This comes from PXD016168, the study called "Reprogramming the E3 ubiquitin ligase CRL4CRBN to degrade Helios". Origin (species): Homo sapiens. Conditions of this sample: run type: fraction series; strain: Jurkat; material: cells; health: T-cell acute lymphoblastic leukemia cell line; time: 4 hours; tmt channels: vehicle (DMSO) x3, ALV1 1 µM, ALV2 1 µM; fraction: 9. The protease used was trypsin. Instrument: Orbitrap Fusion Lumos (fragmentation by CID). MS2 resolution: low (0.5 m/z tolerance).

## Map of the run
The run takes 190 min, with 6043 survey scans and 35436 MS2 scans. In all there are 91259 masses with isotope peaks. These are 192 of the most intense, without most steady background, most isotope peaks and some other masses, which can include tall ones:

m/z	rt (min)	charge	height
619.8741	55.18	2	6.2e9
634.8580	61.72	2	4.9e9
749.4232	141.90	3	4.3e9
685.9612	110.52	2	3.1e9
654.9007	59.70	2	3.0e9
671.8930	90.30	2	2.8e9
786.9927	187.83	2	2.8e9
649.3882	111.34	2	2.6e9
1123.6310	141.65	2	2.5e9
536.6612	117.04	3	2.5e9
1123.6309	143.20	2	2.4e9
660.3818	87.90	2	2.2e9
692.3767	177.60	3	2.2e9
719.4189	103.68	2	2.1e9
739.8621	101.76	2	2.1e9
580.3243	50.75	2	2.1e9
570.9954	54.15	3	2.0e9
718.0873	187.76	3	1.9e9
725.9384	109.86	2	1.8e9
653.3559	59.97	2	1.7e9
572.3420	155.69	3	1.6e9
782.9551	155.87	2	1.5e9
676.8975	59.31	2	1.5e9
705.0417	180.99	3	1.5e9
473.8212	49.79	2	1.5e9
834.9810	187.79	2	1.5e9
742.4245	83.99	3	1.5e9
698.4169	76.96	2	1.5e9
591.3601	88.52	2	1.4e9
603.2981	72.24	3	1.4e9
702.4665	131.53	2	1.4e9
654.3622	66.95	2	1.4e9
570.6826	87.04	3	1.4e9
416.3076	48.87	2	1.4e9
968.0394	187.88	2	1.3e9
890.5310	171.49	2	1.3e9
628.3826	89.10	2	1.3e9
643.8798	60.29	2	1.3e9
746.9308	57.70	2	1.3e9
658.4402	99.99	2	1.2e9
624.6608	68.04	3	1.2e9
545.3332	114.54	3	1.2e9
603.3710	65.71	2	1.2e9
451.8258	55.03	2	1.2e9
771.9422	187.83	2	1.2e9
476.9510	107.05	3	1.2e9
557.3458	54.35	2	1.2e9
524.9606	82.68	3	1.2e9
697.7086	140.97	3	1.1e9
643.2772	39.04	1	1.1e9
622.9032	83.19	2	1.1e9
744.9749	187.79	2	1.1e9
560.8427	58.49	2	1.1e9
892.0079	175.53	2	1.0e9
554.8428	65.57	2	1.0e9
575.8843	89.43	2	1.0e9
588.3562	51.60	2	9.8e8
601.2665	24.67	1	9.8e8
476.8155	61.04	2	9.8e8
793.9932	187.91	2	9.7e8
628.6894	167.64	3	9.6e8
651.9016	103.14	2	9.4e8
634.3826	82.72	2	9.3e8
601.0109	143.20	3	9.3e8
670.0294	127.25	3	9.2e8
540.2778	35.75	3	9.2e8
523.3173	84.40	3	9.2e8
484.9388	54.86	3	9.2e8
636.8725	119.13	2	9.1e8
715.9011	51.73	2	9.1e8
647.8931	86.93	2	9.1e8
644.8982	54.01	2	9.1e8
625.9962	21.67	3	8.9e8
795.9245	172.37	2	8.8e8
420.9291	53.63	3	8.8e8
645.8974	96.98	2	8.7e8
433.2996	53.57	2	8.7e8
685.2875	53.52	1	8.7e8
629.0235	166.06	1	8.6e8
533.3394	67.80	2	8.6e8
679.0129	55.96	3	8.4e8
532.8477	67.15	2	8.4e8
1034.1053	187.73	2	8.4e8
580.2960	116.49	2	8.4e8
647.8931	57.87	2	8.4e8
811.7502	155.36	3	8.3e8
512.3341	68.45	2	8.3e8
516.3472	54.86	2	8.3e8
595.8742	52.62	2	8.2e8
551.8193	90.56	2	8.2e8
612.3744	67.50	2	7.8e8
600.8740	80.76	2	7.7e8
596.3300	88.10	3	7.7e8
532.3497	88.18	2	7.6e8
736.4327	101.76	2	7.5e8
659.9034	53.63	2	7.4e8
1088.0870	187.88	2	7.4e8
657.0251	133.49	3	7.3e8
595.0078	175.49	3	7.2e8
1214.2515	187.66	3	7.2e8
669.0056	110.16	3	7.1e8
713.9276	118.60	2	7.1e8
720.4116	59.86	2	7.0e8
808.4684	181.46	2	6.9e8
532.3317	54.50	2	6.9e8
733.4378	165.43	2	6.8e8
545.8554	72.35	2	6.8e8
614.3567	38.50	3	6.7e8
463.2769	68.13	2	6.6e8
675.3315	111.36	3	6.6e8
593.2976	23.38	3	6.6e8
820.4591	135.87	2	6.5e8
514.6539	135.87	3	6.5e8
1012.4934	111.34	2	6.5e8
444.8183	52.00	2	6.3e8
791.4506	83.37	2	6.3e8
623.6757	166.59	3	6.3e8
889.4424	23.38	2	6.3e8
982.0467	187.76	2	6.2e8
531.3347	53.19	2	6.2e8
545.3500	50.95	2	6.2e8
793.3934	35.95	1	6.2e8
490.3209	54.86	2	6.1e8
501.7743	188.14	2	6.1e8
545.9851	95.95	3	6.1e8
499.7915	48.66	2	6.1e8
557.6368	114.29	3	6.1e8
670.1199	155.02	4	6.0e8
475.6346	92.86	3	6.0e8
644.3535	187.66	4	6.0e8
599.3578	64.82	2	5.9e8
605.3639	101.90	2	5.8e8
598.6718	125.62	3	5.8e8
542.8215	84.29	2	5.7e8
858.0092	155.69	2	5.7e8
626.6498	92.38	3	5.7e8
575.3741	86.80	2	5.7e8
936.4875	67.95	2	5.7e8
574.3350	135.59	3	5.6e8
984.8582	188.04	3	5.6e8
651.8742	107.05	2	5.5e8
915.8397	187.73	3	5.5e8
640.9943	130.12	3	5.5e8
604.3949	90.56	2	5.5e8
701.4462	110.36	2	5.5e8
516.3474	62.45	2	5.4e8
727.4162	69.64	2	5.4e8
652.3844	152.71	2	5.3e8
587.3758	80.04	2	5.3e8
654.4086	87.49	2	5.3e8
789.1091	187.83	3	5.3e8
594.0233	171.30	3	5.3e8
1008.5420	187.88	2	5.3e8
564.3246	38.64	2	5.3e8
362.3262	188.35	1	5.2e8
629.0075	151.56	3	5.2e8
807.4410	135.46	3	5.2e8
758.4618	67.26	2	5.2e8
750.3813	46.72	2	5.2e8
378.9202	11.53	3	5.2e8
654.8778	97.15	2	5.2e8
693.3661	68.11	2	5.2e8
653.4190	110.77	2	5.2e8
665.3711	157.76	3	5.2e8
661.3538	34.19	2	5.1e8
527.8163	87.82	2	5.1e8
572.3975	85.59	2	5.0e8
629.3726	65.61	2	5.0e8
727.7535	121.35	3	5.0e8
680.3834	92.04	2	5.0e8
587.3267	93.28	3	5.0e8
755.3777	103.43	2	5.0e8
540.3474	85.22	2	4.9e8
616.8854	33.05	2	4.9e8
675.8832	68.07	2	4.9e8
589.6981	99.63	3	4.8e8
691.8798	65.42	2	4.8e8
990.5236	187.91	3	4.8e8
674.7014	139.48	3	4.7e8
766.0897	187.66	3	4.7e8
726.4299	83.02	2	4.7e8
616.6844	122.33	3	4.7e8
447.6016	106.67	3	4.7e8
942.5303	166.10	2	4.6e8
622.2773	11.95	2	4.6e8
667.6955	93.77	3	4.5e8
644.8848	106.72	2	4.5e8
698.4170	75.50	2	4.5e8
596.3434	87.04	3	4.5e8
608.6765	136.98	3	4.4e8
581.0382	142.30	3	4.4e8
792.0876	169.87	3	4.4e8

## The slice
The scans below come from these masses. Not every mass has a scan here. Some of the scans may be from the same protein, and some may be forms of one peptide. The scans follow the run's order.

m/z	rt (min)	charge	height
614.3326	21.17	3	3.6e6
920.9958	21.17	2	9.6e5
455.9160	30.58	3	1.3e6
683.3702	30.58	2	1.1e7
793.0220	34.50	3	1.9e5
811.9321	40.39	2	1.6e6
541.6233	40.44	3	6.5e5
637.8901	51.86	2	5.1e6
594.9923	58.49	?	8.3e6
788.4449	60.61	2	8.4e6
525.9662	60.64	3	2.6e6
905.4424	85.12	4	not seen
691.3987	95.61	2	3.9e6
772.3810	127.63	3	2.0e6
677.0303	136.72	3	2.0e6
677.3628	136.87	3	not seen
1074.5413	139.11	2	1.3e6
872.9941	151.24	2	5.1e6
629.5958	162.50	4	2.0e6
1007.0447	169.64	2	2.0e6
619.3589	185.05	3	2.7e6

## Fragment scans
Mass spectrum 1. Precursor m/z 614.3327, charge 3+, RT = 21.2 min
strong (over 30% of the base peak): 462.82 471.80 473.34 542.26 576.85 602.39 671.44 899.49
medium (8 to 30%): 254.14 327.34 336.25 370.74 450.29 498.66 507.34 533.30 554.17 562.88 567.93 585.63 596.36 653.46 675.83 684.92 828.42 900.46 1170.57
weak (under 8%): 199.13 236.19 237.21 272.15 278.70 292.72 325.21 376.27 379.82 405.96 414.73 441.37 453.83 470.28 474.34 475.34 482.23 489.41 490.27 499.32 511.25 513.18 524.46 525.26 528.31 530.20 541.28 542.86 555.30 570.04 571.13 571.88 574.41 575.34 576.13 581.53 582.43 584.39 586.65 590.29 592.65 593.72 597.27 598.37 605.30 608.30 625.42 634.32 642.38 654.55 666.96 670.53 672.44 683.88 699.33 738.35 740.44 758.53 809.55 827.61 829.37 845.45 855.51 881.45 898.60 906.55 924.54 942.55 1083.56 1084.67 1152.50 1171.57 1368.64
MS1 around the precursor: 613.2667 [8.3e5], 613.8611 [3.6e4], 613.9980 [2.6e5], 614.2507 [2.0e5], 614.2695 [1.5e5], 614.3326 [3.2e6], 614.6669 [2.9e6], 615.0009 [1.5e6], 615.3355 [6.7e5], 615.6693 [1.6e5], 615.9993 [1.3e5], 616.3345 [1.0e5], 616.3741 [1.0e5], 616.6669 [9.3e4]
Peak annotations: 376.27 y1 | 473.34 y2 | 237.21 y2^2+ | 574.41 y3 | 671.44 y4 | 336.25 y4^2+ | 758.53 y5 | 379.82 y5^2+ | 845.45 y6 | 942.55 y7 | 471.80 y7^2+ | 507.34 y8^2+ | 571.88 y9^2+ | 327.34 b1 | 828.42 b6 | 899.49 b7 | 450.29 b7^2+ | 1083.56 b9 | 542.26 b9^2+ | 1170.57 b10 | 585.63 b10^2+ | 1368.64 b12 | 684.92 b12^2+ | 653.46 y4-18 | 924.54 y7-18 | 462.82 y7-18^2+ | 562.88 y9-18^2+ | 533.30 b9-18^2+ | 576.85 b10-18^2+ | 675.83 b12-18^2+ | 474.34 y2 isotope | 575.34 y3 isotope | 654.55 y4-18 isotope | 672.44 y4 isotope | 829.37 b6 isotope | 900.46 b7 isotope | 1084.67 b9 isotope | 1171.57 b10 isotope
Peptide: (tmt)-PNNSGEAPSSPTPK(tmt)
Match probability: 0.99

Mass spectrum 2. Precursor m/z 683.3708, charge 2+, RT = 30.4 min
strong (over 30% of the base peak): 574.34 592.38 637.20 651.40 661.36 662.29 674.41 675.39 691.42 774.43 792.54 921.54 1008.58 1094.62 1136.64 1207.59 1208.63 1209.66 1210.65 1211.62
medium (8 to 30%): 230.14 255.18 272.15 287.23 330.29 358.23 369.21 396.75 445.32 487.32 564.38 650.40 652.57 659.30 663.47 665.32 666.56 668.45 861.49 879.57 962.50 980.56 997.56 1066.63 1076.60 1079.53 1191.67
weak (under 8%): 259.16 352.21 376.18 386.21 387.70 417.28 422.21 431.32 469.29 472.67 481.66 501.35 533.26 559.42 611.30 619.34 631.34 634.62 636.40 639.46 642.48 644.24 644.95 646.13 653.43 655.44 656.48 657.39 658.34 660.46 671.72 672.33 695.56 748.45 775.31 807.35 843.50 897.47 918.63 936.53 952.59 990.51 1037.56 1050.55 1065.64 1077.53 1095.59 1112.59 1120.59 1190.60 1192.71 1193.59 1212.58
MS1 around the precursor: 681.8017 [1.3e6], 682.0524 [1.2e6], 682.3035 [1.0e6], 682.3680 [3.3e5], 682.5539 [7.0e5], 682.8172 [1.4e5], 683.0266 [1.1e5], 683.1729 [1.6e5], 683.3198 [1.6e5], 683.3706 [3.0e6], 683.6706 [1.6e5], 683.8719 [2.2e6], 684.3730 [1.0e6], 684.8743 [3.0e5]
Peak annotations: 272.15 y2 | 386.21 y3 | 487.32 y4 | 574.34 y5 | 675.39 y6 | 774.43 y7 | 921.54 y8 | 1008.58 y9 | 1079.53 y10 | 287.23 b1 | 358.23 b2 | 445.32 b3 | 592.38 b4 | 691.42 b5 | 792.54 b6 | 879.57 b7 | 980.56 b8 | 1094.62 b9 | 1191.67 b10 | 255.18 y2-17 | 369.21 y3-17 | 469.29 y4-18 | 657.39 y6-18 | 658.34 y6-17 | 990.51 y9-18 | 861.49 b7-18 | 962.50 b8-18 | 1076.60 b9-18 | 259.16 a1 | 330.29 a2 | 417.28 a3 | 564.38 a4 | 952.59 a8 | 1066.63 a9 | 674.41 precursor-18^2+ | 775.31 y7 isotope | 1095.59 b9 isotope | 1192.71 b10 isotope
Peptide: (tmt)-GASFVTSTNPR
Match probability: 0.99

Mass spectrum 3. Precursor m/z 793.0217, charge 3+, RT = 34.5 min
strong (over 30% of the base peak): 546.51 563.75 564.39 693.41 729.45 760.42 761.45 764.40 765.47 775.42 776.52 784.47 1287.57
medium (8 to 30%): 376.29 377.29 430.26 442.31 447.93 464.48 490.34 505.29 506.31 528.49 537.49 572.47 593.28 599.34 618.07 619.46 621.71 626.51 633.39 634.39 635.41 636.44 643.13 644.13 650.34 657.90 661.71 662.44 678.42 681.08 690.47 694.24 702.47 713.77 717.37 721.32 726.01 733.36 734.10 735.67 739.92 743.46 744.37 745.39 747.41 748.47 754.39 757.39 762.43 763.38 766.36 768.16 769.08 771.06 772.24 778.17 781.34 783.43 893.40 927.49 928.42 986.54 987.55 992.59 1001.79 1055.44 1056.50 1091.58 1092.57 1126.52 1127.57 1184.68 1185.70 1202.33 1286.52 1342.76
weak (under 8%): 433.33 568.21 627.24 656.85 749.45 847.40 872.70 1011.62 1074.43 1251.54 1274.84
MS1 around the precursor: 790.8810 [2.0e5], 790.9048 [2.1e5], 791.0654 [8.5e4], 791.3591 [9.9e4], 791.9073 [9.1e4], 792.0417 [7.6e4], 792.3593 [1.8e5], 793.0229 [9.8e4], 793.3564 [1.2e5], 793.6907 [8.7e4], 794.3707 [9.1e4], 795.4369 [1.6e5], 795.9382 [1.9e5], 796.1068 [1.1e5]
Peak annotations: 376.29 y1 | 490.34 y2 | 650.34 y3 | 765.47 y4 | 893.40 y5 | 1091.58 y7 | 546.51 y7^2+ | 1251.54 y8 | 626.51 y8^2+ | 726.01 y10^2+ | 764.40 b4 | 927.49 b5 | 1055.44 b6 | 1126.52 b7 | 563.75 b7^2+ | 1286.52 b8 | 1074.43 y7-17 | 633.39 b3 or y3-17 | 747.41 y4-18 or b4-17 | 766.36 y4 isotope | 1092.57 y7 isotope | 1127.57 b7 isotope
Peptide: (tmt)-ENC(cam)MYQAC(cam)PTQDC(cam)NK(tmt)
Match probability: 0.99

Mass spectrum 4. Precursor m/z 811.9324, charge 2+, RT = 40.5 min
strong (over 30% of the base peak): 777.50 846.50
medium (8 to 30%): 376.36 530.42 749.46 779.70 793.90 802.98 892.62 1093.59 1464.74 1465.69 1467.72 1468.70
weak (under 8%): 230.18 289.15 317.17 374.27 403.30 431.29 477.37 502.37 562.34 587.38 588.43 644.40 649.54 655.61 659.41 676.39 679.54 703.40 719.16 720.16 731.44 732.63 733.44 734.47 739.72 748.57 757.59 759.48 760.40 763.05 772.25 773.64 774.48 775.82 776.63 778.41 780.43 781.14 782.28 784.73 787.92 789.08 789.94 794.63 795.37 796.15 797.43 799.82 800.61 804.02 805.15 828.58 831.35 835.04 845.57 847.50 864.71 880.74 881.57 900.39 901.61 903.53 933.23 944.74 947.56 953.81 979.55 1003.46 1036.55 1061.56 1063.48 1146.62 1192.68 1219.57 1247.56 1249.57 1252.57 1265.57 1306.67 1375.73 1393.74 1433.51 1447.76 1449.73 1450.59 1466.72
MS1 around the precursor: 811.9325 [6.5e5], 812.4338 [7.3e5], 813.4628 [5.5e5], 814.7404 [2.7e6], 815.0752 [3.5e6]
Peak annotations: 376.36 y1 | 562.34 y2 | 676.39 y3 | 777.50 y4 | 892.62 y5 | 979.55 y6 | 1036.55 y7 | 1093.59 y8 | 1192.68 y9 | 1306.67 y11 | 317.17 b1 | 431.29 b3 | 530.42 b4 | 587.38 b5 | 644.40 b6 | 731.44 b7 | 846.50 b8 | 947.56 b9 | 1061.56 b10 | 1247.56 b11 | 760.40 y4-17 | 828.58 b8-18 | 502.37 a4 | 802.98 precursor-18^2+ | 588.43 b5 isotope | 732.63 b7 isotope | 778.41 y4 isotope | 847.50 b8 isotope
Peptide: (tmt)-SGGVGGSN(deam)TNWK(tmt)
Match probability: 0.99

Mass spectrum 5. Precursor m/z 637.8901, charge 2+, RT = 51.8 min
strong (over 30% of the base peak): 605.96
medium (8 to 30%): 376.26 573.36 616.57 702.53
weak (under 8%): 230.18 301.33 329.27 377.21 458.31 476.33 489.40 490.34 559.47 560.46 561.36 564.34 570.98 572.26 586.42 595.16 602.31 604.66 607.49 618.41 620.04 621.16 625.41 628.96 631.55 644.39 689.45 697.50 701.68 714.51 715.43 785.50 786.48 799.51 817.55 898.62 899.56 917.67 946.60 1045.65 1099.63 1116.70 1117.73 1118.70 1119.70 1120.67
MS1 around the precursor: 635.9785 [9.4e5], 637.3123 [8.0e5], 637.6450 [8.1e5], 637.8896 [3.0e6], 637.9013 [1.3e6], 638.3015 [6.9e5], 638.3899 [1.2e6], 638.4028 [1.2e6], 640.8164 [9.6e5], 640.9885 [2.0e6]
Peak annotations: 376.26 y1 | 489.40 y2 | 560.46 y3 | 689.45 y4 | 586.42 b3 | 715.43 b4 | 786.48 b5 | 898.62 y6-18 | 628.96 precursor-18^2+ | 377.21 y1 isotope | 490.34 y2 isotope | 561.36 y3 isotope
Peptide: (tmt)-EQVEALK(tmt)
Match probability: 0.60
Close rivals: (tmt)-EQVEAIK(tmt) 0.05; something else 0.35
The sequence fits with Ile and with Leu.

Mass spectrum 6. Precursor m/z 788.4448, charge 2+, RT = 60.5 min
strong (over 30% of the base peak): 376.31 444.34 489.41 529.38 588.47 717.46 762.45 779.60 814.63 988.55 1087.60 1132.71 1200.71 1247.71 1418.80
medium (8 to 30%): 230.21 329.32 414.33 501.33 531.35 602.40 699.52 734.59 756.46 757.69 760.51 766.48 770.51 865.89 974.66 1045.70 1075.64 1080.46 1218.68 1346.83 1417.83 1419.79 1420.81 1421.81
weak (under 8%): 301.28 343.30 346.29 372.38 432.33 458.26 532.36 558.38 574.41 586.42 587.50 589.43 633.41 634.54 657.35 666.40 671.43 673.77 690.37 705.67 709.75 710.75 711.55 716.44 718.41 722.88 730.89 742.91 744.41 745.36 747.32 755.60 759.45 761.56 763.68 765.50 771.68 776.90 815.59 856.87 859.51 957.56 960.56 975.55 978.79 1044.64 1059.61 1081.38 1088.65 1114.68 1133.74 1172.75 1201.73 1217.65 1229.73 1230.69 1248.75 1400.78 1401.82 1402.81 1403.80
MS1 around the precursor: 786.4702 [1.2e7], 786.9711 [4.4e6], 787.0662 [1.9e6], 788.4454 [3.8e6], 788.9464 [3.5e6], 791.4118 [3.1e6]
Peak annotations: 376.31 y1 | 489.41 y2 | 588.47 y3 | 717.46 y4 | 814.63 y5 | 974.66 y6 | 1075.64 y7 | 1132.71 y8 | 1247.71 y9 | 329.32 b1 | 444.34 b2 | 501.33 b3 | 602.40 b4 | 762.45 b5 | 859.51 b6 | 988.55 b7 | 1087.60 b8 | 1200.71 b9 | 699.52 y4-18 | 957.56 y6-17 | 1114.68 y8-18 | 1229.73 y9-18 | 744.41 b5-18 | 301.28 a1 | 574.41 a4 | 960.56 a7 | 1059.61 a8 | 779.60 precursor-18^2+ | 589.43 y3 isotope | 718.41 y4 isotope | 745.36 b5-18 isotope | 815.59 y5 isotope | 975.55 y6 isotope | 1088.65 b8 isotope | 1133.74 y8 isotope | 1201.73 b9 isotope | 1248.75 y9 isotope
Peptide: (tmt)-VDGTC(cam)PEVIK(tmt)
Match probability: 0.99

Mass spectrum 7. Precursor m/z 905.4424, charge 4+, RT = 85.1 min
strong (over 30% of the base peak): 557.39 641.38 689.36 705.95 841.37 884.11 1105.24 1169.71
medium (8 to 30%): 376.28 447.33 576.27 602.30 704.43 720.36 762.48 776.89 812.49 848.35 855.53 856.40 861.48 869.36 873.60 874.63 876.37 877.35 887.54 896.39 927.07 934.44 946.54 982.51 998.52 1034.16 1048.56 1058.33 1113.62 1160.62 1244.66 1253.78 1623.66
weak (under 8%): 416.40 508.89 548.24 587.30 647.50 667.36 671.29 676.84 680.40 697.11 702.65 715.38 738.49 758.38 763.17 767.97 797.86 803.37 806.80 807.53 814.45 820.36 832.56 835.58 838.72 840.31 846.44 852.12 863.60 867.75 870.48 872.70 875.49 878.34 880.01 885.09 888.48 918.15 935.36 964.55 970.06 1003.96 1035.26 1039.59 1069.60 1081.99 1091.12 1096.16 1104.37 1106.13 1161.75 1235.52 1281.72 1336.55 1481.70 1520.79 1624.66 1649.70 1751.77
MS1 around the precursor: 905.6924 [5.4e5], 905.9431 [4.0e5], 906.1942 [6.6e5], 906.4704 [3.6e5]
Peak annotations: 376.28 y1 | 447.33 y2 | 576.27 y3 | 647.50 y4 | 704.43 y5 | 832.56 y6 | 1113.62 y9 | 557.39 y9^2+ | 1281.72 y11 | 641.38 y11^2+ | 705.95 y12^2+ | 762.48 y13^2+ | 884.11 y16^2+ | 934.44 y17^2+ | 970.06 y18^2+ | 1034.16 y20^2+ | 1069.60 y21^2+ | 416.40 b2 | 602.30 b4 | 689.36 b5 | 982.51 b8 | 1481.70 b13 | 776.89 b14^2+ | 1623.66 b15 | 812.49 b15^2+ | 1751.77 b17 | 876.37 b17^2+ | 927.07 b18^2+ | 1048.56 b21^2+ | 1105.24 b22^2+ | 1169.71 b23^2+ | 1253.78 b25^2+ | 814.45 y6-18 | 671.29 b5-18 | 964.55 b8-18 | 946.54 b19-18^2+ | 1160.62 b23-18^2+ | 1244.66 b25-18^2+ | 855.53 y15^2+ or a7 | 998.52 y19^2+ or y8-18 | 1624.66 b15 isotope
Peptide: (tmt)-GEGESPPVN(-nh3)GTDEAAGATGDAIEPAPPSQGAEAK(tmt)
Match probability: 0.70
Close rivals: something else 0.30

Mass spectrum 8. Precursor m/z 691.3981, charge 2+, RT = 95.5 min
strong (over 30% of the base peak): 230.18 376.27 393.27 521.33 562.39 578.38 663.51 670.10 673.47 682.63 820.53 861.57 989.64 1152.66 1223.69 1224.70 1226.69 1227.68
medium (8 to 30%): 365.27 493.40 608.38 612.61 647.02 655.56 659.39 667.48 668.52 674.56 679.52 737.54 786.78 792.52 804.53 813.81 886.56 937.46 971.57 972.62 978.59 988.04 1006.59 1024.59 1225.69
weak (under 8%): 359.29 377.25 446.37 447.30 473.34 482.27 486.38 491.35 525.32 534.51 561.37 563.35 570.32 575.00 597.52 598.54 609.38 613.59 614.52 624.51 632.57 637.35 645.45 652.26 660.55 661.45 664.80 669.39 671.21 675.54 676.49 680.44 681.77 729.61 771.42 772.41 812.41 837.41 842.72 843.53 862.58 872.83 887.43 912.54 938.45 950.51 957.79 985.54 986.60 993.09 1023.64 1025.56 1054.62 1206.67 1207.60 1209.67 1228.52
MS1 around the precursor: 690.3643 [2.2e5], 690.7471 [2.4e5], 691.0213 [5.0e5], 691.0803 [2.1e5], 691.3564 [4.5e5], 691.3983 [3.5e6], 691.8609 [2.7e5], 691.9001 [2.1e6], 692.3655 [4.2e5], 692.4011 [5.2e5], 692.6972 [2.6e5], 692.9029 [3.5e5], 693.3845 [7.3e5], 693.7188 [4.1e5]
Peak annotations: 376.27 y1 | 562.39 y2 | 804.53 y4 | 861.57 y5 | 989.64 y6 | 393.27 b1 | 521.33 b2 | 578.38 b3 | 820.53 b5 | 1006.59 b6 | 359.29 y1-17 | 971.57 y6-18 | 972.62 y6-17 | 561.37 b3-17 | 365.27 a1 | 493.40 a2 | 792.52 a5 | 978.59 a6 | 673.47 b4-18 or y3-18 | 682.63 precursor-18^2+ | 377.25 y1 isotope | 563.35 y2 isotope | 862.58 y5 isotope
Peptide: (tmt)-YQGLEWK(tmt)
Match probability: 0.90

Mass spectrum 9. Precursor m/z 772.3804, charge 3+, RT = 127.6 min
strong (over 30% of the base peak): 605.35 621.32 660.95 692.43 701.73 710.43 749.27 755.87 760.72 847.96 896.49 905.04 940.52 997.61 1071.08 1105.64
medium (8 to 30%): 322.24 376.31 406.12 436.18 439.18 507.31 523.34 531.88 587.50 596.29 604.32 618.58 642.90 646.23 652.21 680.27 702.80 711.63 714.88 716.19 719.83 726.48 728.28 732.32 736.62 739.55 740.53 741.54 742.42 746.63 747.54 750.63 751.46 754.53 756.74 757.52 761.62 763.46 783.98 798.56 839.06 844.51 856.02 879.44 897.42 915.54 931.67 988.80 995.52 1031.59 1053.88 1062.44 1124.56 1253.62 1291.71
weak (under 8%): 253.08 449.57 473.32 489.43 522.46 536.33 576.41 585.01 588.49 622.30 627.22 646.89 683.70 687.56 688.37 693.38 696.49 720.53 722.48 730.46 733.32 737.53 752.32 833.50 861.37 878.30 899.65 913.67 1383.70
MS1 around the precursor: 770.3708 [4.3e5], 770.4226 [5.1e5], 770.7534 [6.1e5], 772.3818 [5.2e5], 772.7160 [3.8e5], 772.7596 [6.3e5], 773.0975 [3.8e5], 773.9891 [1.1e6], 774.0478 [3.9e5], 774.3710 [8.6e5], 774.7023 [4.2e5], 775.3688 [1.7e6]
Peak annotations: 322.24 y2 | 436.18 y3 | 507.31 y4 | 621.32 y5 | 749.27 y6 | 896.49 y7 | 995.52 y8 | 1124.56 y9 | 1253.62 y10 | 627.22 y10^2+ | 736.62 y12^2+ | 473.32 b2 | 844.51 b5 | 915.54 b6 | 531.88 b7^2+ | 596.29 b8^2+ | 660.95 b9^2+ | 710.43 b10^2+ | 783.98 b11^2+ | 847.96 b12^2+ | 905.04 b13^2+ | 940.52 b14^2+ | 997.61 b15^2+ | 1071.08 b16^2+ | 604.32 y5-17 | 732.32 y6-17 | 879.44 y7-17 | 1383.70 y11-17 | 839.06 b12-18^2+ | 931.67 b14-18^2+ | 587.50 b3 or b8-18^2+ | 622.30 y5 isotope | 733.32 y6-17 isotope | 897.42 y7 isotope
Peptide: DK(tmt)NEQAFEEVFQNANFR
Match probability: 0.99

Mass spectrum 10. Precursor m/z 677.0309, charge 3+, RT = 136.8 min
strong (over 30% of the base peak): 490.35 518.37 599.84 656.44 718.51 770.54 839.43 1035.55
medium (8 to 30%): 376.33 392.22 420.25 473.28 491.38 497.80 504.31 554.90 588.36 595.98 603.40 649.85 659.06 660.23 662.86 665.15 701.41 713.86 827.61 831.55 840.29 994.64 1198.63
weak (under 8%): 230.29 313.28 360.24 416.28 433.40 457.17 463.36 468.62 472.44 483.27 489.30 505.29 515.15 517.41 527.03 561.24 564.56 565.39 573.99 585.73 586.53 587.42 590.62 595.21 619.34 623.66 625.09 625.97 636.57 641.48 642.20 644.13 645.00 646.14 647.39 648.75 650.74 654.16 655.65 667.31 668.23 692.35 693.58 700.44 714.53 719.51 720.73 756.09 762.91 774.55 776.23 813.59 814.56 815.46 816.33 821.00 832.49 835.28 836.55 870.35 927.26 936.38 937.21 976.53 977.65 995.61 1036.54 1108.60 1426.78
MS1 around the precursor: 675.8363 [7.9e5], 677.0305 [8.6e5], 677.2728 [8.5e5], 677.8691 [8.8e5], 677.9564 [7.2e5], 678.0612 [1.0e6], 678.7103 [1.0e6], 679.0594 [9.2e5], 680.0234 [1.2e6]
Peak annotations: 376.33 y1 | 490.35 y2 | 603.40 y3 | 718.51 y4 | 831.55 y5 | 994.64 y6 | 497.80 y6^2+ | 595.98 y8^2+ | 692.35 b4 | 839.43 b5 | 420.25 b5^2+ | 1035.55 b7 | 518.37 b7^2+ | 1198.63 b8 | 599.84 b8^2+ | 656.44 b9^2+ | 1426.78 b10 | 713.86 b10^2+ | 770.54 b11^2+ | 827.61 b12^2+ | 473.28 y2-17 | 700.44 y4-18 | 701.41 y4-17 | 813.59 y5-18 | 814.56 y5-17 | 491.38 y2 isotope | 719.51 y4 isotope | 815.46 y5-17 isotope | 832.49 y5 isotope | 840.29 b5 isotope | 995.61 y6 isotope | 1036.54 b7 isotope
Peptide: (tmt)-TTEMM(ox)PVYLDLNK(tmt)
Match probability: 0.90
Close rivals: (tmt)-TTEM(ox)MPVYLDLNK(tmt) 0.05
The peaks do not settle the modification site.

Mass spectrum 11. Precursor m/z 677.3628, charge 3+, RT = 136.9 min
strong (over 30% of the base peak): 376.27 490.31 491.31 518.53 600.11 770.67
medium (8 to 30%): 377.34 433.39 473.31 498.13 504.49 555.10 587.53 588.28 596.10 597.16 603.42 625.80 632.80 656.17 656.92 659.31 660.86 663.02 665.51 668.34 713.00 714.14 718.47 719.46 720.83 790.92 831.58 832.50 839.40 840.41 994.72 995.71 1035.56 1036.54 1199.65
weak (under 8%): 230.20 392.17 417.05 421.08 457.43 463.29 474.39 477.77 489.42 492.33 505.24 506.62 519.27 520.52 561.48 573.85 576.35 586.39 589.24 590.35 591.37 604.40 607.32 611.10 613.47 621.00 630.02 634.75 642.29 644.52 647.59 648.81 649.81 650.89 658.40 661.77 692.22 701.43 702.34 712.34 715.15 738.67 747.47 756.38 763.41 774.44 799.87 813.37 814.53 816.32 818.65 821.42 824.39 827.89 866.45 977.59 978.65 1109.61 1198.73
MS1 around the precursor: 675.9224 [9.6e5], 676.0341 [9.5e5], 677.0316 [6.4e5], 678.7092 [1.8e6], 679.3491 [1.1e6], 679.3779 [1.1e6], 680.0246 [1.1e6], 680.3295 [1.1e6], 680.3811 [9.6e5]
Peak annotations: 376.27 y1 | 490.31 y2 | 603.42 y3 | 718.47 y4 | 831.58 y5 | 994.72 y6 | 498.13 y6^2+ | 596.10 y8^2+ | 839.40 b5 | 1035.56 b7 | 518.53 b7^2+ | 1198.73 b8 | 600.11 b8^2+ | 714.14 b10^2+ | 770.67 b11^2+ | 473.31 y2-17 | 586.39 y3-17 | 701.43 y4-17 | 814.53 y5-17 | 821.42 b5-18 | 377.34 y1 isotope | 604.40 y3 isotope | 719.46 y4 isotope | 995.71 y6 isotope
Peptide: (tmt)-TTEMM(ox)PVYLDLNK(tmt) at M+1
Match probability: 0.70
Close rivals: (tmt)-TTEM(ox)MPVYLDLNK(tmt) at M+1 0.20; (tmt)-TTEM(ox)MPVYLDLN(deam)K(tmt) 0.05

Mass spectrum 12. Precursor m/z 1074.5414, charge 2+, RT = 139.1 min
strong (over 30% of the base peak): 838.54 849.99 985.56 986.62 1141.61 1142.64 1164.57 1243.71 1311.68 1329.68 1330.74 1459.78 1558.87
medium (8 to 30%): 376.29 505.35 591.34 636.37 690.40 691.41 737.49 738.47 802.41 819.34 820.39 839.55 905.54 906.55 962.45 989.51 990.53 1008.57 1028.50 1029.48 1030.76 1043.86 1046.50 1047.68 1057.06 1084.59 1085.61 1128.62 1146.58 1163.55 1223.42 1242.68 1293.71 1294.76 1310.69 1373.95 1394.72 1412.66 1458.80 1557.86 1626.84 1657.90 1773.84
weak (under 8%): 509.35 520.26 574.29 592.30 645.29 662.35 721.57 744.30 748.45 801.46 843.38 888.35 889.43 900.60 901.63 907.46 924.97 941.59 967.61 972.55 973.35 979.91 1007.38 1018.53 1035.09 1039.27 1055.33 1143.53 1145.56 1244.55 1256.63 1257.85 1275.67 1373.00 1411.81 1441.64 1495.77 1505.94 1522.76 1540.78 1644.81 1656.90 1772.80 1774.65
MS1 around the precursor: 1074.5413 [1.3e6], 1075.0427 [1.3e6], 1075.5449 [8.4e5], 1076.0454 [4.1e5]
Peak annotations: none made
Peptide: no confident match

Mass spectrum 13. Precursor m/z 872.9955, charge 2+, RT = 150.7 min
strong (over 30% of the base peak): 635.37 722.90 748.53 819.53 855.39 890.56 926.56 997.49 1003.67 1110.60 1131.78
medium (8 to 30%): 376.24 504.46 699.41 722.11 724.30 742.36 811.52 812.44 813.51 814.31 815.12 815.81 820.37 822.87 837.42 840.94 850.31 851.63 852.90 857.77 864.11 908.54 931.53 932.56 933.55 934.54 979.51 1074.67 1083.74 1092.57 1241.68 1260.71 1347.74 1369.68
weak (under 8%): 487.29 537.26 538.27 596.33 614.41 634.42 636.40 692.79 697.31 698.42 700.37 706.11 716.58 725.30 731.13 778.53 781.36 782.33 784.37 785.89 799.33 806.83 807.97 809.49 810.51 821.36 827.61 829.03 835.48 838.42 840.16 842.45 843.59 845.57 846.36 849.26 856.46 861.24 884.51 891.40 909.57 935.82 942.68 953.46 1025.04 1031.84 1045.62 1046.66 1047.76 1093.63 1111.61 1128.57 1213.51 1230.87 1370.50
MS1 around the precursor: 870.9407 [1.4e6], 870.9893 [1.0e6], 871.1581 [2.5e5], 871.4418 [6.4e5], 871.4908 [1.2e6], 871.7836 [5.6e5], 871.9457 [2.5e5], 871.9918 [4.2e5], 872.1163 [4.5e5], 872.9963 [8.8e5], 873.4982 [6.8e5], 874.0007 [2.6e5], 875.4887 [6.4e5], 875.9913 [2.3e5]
Peak annotations: 376.24 y1 | 504.46 y2 | 635.37 y3 | 748.53 y4 | 819.53 y5 | 890.56 y6 | 1003.67 y7 | 1074.67 y8 | 1131.78 y9 | 1260.71 y10 | 1347.74 y11 | 614.41 b6 | 742.36 b8 | 855.39 b9 | 926.56 b10 | 997.49 b11 | 1110.60 b12 | 1241.68 b13 | 1369.68 b14 | 487.29 y2-17 | 722.11 y12-18^2+ | 596.33 b6-18 | 724.30 b8-18 | 837.42 b9-18 | 908.54 b10-18 | 979.51 b11-18 | 1092.57 b12-18 | 864.11 precursor-18^2+ | 636.40 y3 isotope | 820.37 y5 isotope | 856.46 b9 isotope | 891.40 y6 isotope | 1111.61 b12 isotope | 1370.50 b14 isotope
Peptide: VGQLSEGAIAAIMQK(tmt)
Match probability: 0.99

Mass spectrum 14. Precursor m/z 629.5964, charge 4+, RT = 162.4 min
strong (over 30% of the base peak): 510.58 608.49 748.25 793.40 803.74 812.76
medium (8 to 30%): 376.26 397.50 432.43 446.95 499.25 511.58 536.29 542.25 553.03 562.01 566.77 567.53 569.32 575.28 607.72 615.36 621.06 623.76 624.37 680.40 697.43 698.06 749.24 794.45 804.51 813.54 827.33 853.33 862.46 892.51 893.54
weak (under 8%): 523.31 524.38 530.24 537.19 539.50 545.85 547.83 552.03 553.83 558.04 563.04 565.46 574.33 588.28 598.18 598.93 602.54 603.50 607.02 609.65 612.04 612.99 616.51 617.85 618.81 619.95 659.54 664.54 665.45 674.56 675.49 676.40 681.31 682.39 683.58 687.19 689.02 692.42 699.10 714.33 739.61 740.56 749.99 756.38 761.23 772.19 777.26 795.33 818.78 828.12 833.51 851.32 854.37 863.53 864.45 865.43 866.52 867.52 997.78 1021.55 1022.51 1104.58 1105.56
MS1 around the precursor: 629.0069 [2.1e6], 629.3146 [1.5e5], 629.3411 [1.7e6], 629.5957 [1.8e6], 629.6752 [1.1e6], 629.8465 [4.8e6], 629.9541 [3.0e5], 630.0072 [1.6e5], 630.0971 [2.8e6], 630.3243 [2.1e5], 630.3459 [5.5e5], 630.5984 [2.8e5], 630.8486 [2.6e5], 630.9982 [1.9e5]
Peak annotations: 376.26 y1 | 523.31 y2 | 510.58 y6^2+ | 623.76 y8^2+ | 697.43 y9^2+ | 748.25 y10^2+ | 499.25 y10^3+ | 812.76 y11^2+ | 542.25 y11^3+ | 862.46 y12^2+ | 575.28 y12^3+ | 680.40 b4 | 793.40 b5 | 892.51 b6 | 1021.55 b7 | 562.01 b8^2+ | 827.33 b12^2+ | 553.03 b8-18^2+ | 432.43 y5^2+ or a2 | 681.31 b4 isotope | 794.45 b5 isotope | 893.54 b6 isotope | 1022.51 b7 isotope
Peptide: (tmt)-ETYGLVETFNLRPNEFK(tmt)
Match probability: 0.99

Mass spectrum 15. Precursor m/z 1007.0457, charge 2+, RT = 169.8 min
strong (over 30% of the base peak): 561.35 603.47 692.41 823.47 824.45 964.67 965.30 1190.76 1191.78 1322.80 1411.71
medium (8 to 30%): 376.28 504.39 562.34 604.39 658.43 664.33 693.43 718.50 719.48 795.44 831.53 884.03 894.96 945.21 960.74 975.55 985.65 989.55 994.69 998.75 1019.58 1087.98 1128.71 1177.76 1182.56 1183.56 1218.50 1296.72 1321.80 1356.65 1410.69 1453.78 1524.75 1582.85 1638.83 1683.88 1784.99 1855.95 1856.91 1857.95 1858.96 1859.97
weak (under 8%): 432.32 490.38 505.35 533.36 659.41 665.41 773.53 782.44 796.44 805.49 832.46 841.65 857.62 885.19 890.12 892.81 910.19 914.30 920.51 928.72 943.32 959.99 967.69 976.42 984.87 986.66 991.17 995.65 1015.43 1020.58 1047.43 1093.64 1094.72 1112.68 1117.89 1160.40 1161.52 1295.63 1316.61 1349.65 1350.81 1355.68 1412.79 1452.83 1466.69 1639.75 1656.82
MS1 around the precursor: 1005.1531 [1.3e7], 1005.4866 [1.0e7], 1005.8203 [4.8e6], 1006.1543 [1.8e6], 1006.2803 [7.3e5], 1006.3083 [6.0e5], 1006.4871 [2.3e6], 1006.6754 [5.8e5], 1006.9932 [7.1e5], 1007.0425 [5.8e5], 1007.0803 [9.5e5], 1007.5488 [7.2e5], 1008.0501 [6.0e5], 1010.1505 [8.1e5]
Against scan 10, the neutral mass is about 15.99 Da lighter. Recurring here: scan 10's b4, y1, y2, y3, y4, y5 and y6. Moved by the same mass: scan 10's b5 to 823.47, b7 to 1019.58, b8 to 1182.56, b10 to 1410.69.
Peak annotations: 376.28 y1 | 490.38 y2 | 603.47 y3 | 718.50 y4 | 831.53 y5 | 994.69 y6 | 1093.64 y7 | 1190.76 y8 | 1321.80 y9 | 1452.83 y10 | 432.32 b2 | 561.35 b3 | 692.41 b4 | 823.47 b5 | 920.51 b6 | 1019.58 b7 | 1182.56 b8 | 1295.63 b9 | 1410.69 b10 | 805.49 b5-18 | 533.36 a3 | 664.33 a4 | 795.44 a5 | 562.34 b3 isotope | 604.39 y3 isotope | 824.45 b5 isotope | 832.46 y5 isotope | 995.65 y6 isotope | 1020.58 b7 isotope
Peptide: (tmt)-TTEMMPVYLDLNK(tmt)
Match probability: 0.99

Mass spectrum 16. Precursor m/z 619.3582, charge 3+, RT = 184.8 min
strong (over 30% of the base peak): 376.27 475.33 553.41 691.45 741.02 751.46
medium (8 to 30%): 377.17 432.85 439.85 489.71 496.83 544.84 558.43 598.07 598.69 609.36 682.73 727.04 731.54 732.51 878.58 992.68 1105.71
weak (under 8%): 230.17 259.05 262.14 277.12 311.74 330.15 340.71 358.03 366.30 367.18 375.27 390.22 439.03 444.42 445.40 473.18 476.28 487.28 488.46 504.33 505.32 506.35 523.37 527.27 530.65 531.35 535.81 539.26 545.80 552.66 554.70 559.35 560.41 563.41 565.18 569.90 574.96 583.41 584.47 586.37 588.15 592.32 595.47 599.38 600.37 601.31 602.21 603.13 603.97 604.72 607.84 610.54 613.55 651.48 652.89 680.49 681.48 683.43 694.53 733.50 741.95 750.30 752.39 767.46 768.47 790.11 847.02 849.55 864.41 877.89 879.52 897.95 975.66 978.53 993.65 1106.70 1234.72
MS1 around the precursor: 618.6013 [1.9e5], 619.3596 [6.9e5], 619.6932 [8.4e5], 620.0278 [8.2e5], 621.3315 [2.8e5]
Peak annotations: 376.27 y1 | 475.33 y2 | 751.46 y4 | 432.85 y5^2+ | 489.71 y6^2+ | 563.41 y7^2+ | 444.42 b2 | 531.35 b3 | 731.54 b5 | 878.58 b6 | 439.85 b6^2+ | 992.68 b7 | 496.83 b7^2+ | 1105.71 b8 | 553.41 b8^2+ | 1234.72 b9 | 691.45 b10^2+ | 741.02 b11^2+ | 377.17 y1 isotope | 476.28 y2 isotope | 732.51 b5 isotope | 752.39 y4 isotope | 879.52 b6 isotope | 993.65 b7 isotope | 1106.70 b8 isotope
Peptide: (tmt)-TLSSIFNIEM(ox)VK(tmt)
Match probability: 0.99

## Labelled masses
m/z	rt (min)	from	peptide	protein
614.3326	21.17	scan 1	(tmt)-PNNSGEAPSSPTPK(tmt)	LIG3
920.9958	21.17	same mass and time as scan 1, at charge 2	(tmt)-PNNSGEAPSSPTPK(tmt)	LIG3
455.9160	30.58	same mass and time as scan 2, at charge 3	(tmt)-GASFVTSTNPR	LIG3
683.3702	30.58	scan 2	(tmt)-GASFVTSTNPR	LIG3
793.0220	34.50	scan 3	(tmt)-ENC(cam)MYQAC(cam)PTQDC(cam)NK(tmt)	RPA1
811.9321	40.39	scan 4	(tmt)-SGGVGGSN(deam)TNWK(tmt)	RPA1
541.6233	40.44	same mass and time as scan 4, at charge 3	(tmt)-SGGVGGSN(deam)TNWK(tmt)	RPA1
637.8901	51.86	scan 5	(tmt)-EQVEALK(tmt) (uncertain)	UACA (or a close relative), if the peptide is right
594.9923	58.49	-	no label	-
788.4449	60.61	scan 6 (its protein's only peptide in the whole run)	(tmt)-VDGTC(cam)PEVIK(tmt)	ZFX (rests on one peptide)
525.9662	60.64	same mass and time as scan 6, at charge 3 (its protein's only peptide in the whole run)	(tmt)-VDGTC(cam)PEVIK(tmt)	ZFX (rests on one peptide)
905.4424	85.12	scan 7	(tmt)-GEGESPPVN(-nh3)GTDEAAGATGDAIEPAPPSQGAEAK(tmt) (uncertain)	MARCKSL1, if the peptide is right
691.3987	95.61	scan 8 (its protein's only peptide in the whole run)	(tmt)-YQGLEWK(tmt)	ABCB6 (rests on one peptide)
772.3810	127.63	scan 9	DK(tmt)NEQAFEEVFQNANFR	RPA1
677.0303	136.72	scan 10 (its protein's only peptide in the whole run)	(tmt)-TTEMM(ox)PVYLDLNK(tmt) (site uncertain)	HERC5 (rests on one peptide)
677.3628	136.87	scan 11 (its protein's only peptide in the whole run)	(tmt)-TTEMM(ox)PVYLDLNK(tmt) at M+1 (modification uncertain)	HERC5 (rests on one peptide)
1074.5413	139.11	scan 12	no label	-
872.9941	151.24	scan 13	VGQLSEGAIAAIMQK(tmt)	RPA1
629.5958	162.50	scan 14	(tmt)-ETYGLVETFNLRPNEFK(tmt)	ATPAF1
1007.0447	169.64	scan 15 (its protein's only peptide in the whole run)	(tmt)-TTEMMPVYLDLNK(tmt)	HERC5 (rests on one peptide)
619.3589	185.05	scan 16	(tmt)-TLSSIFNIEM(ox)VK(tmt)	ATPAF1

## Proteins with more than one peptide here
- Scans 1 and 2: 2 peptides of DNA ligase 3 (LIG3, P49916). These scans cover residues 214-224 and 233-246 of its 1009 residues.
- Scans 3, 4, 9 and 13: 4 peptides of Replication protein A 70 kDa DNA-binding subunit (RPA1, P27694). These scans cover residues 2-16, 432-443, 474-488 and 552-568 of its 616 residues.
- Scans 14 and 16: 2 peptides of ATP synthase mitochondrial F1 complex assembly factor 1 (ATPAF1, Q5TC12). These scans cover residues 143-154 and 286-302 of its 328 residues.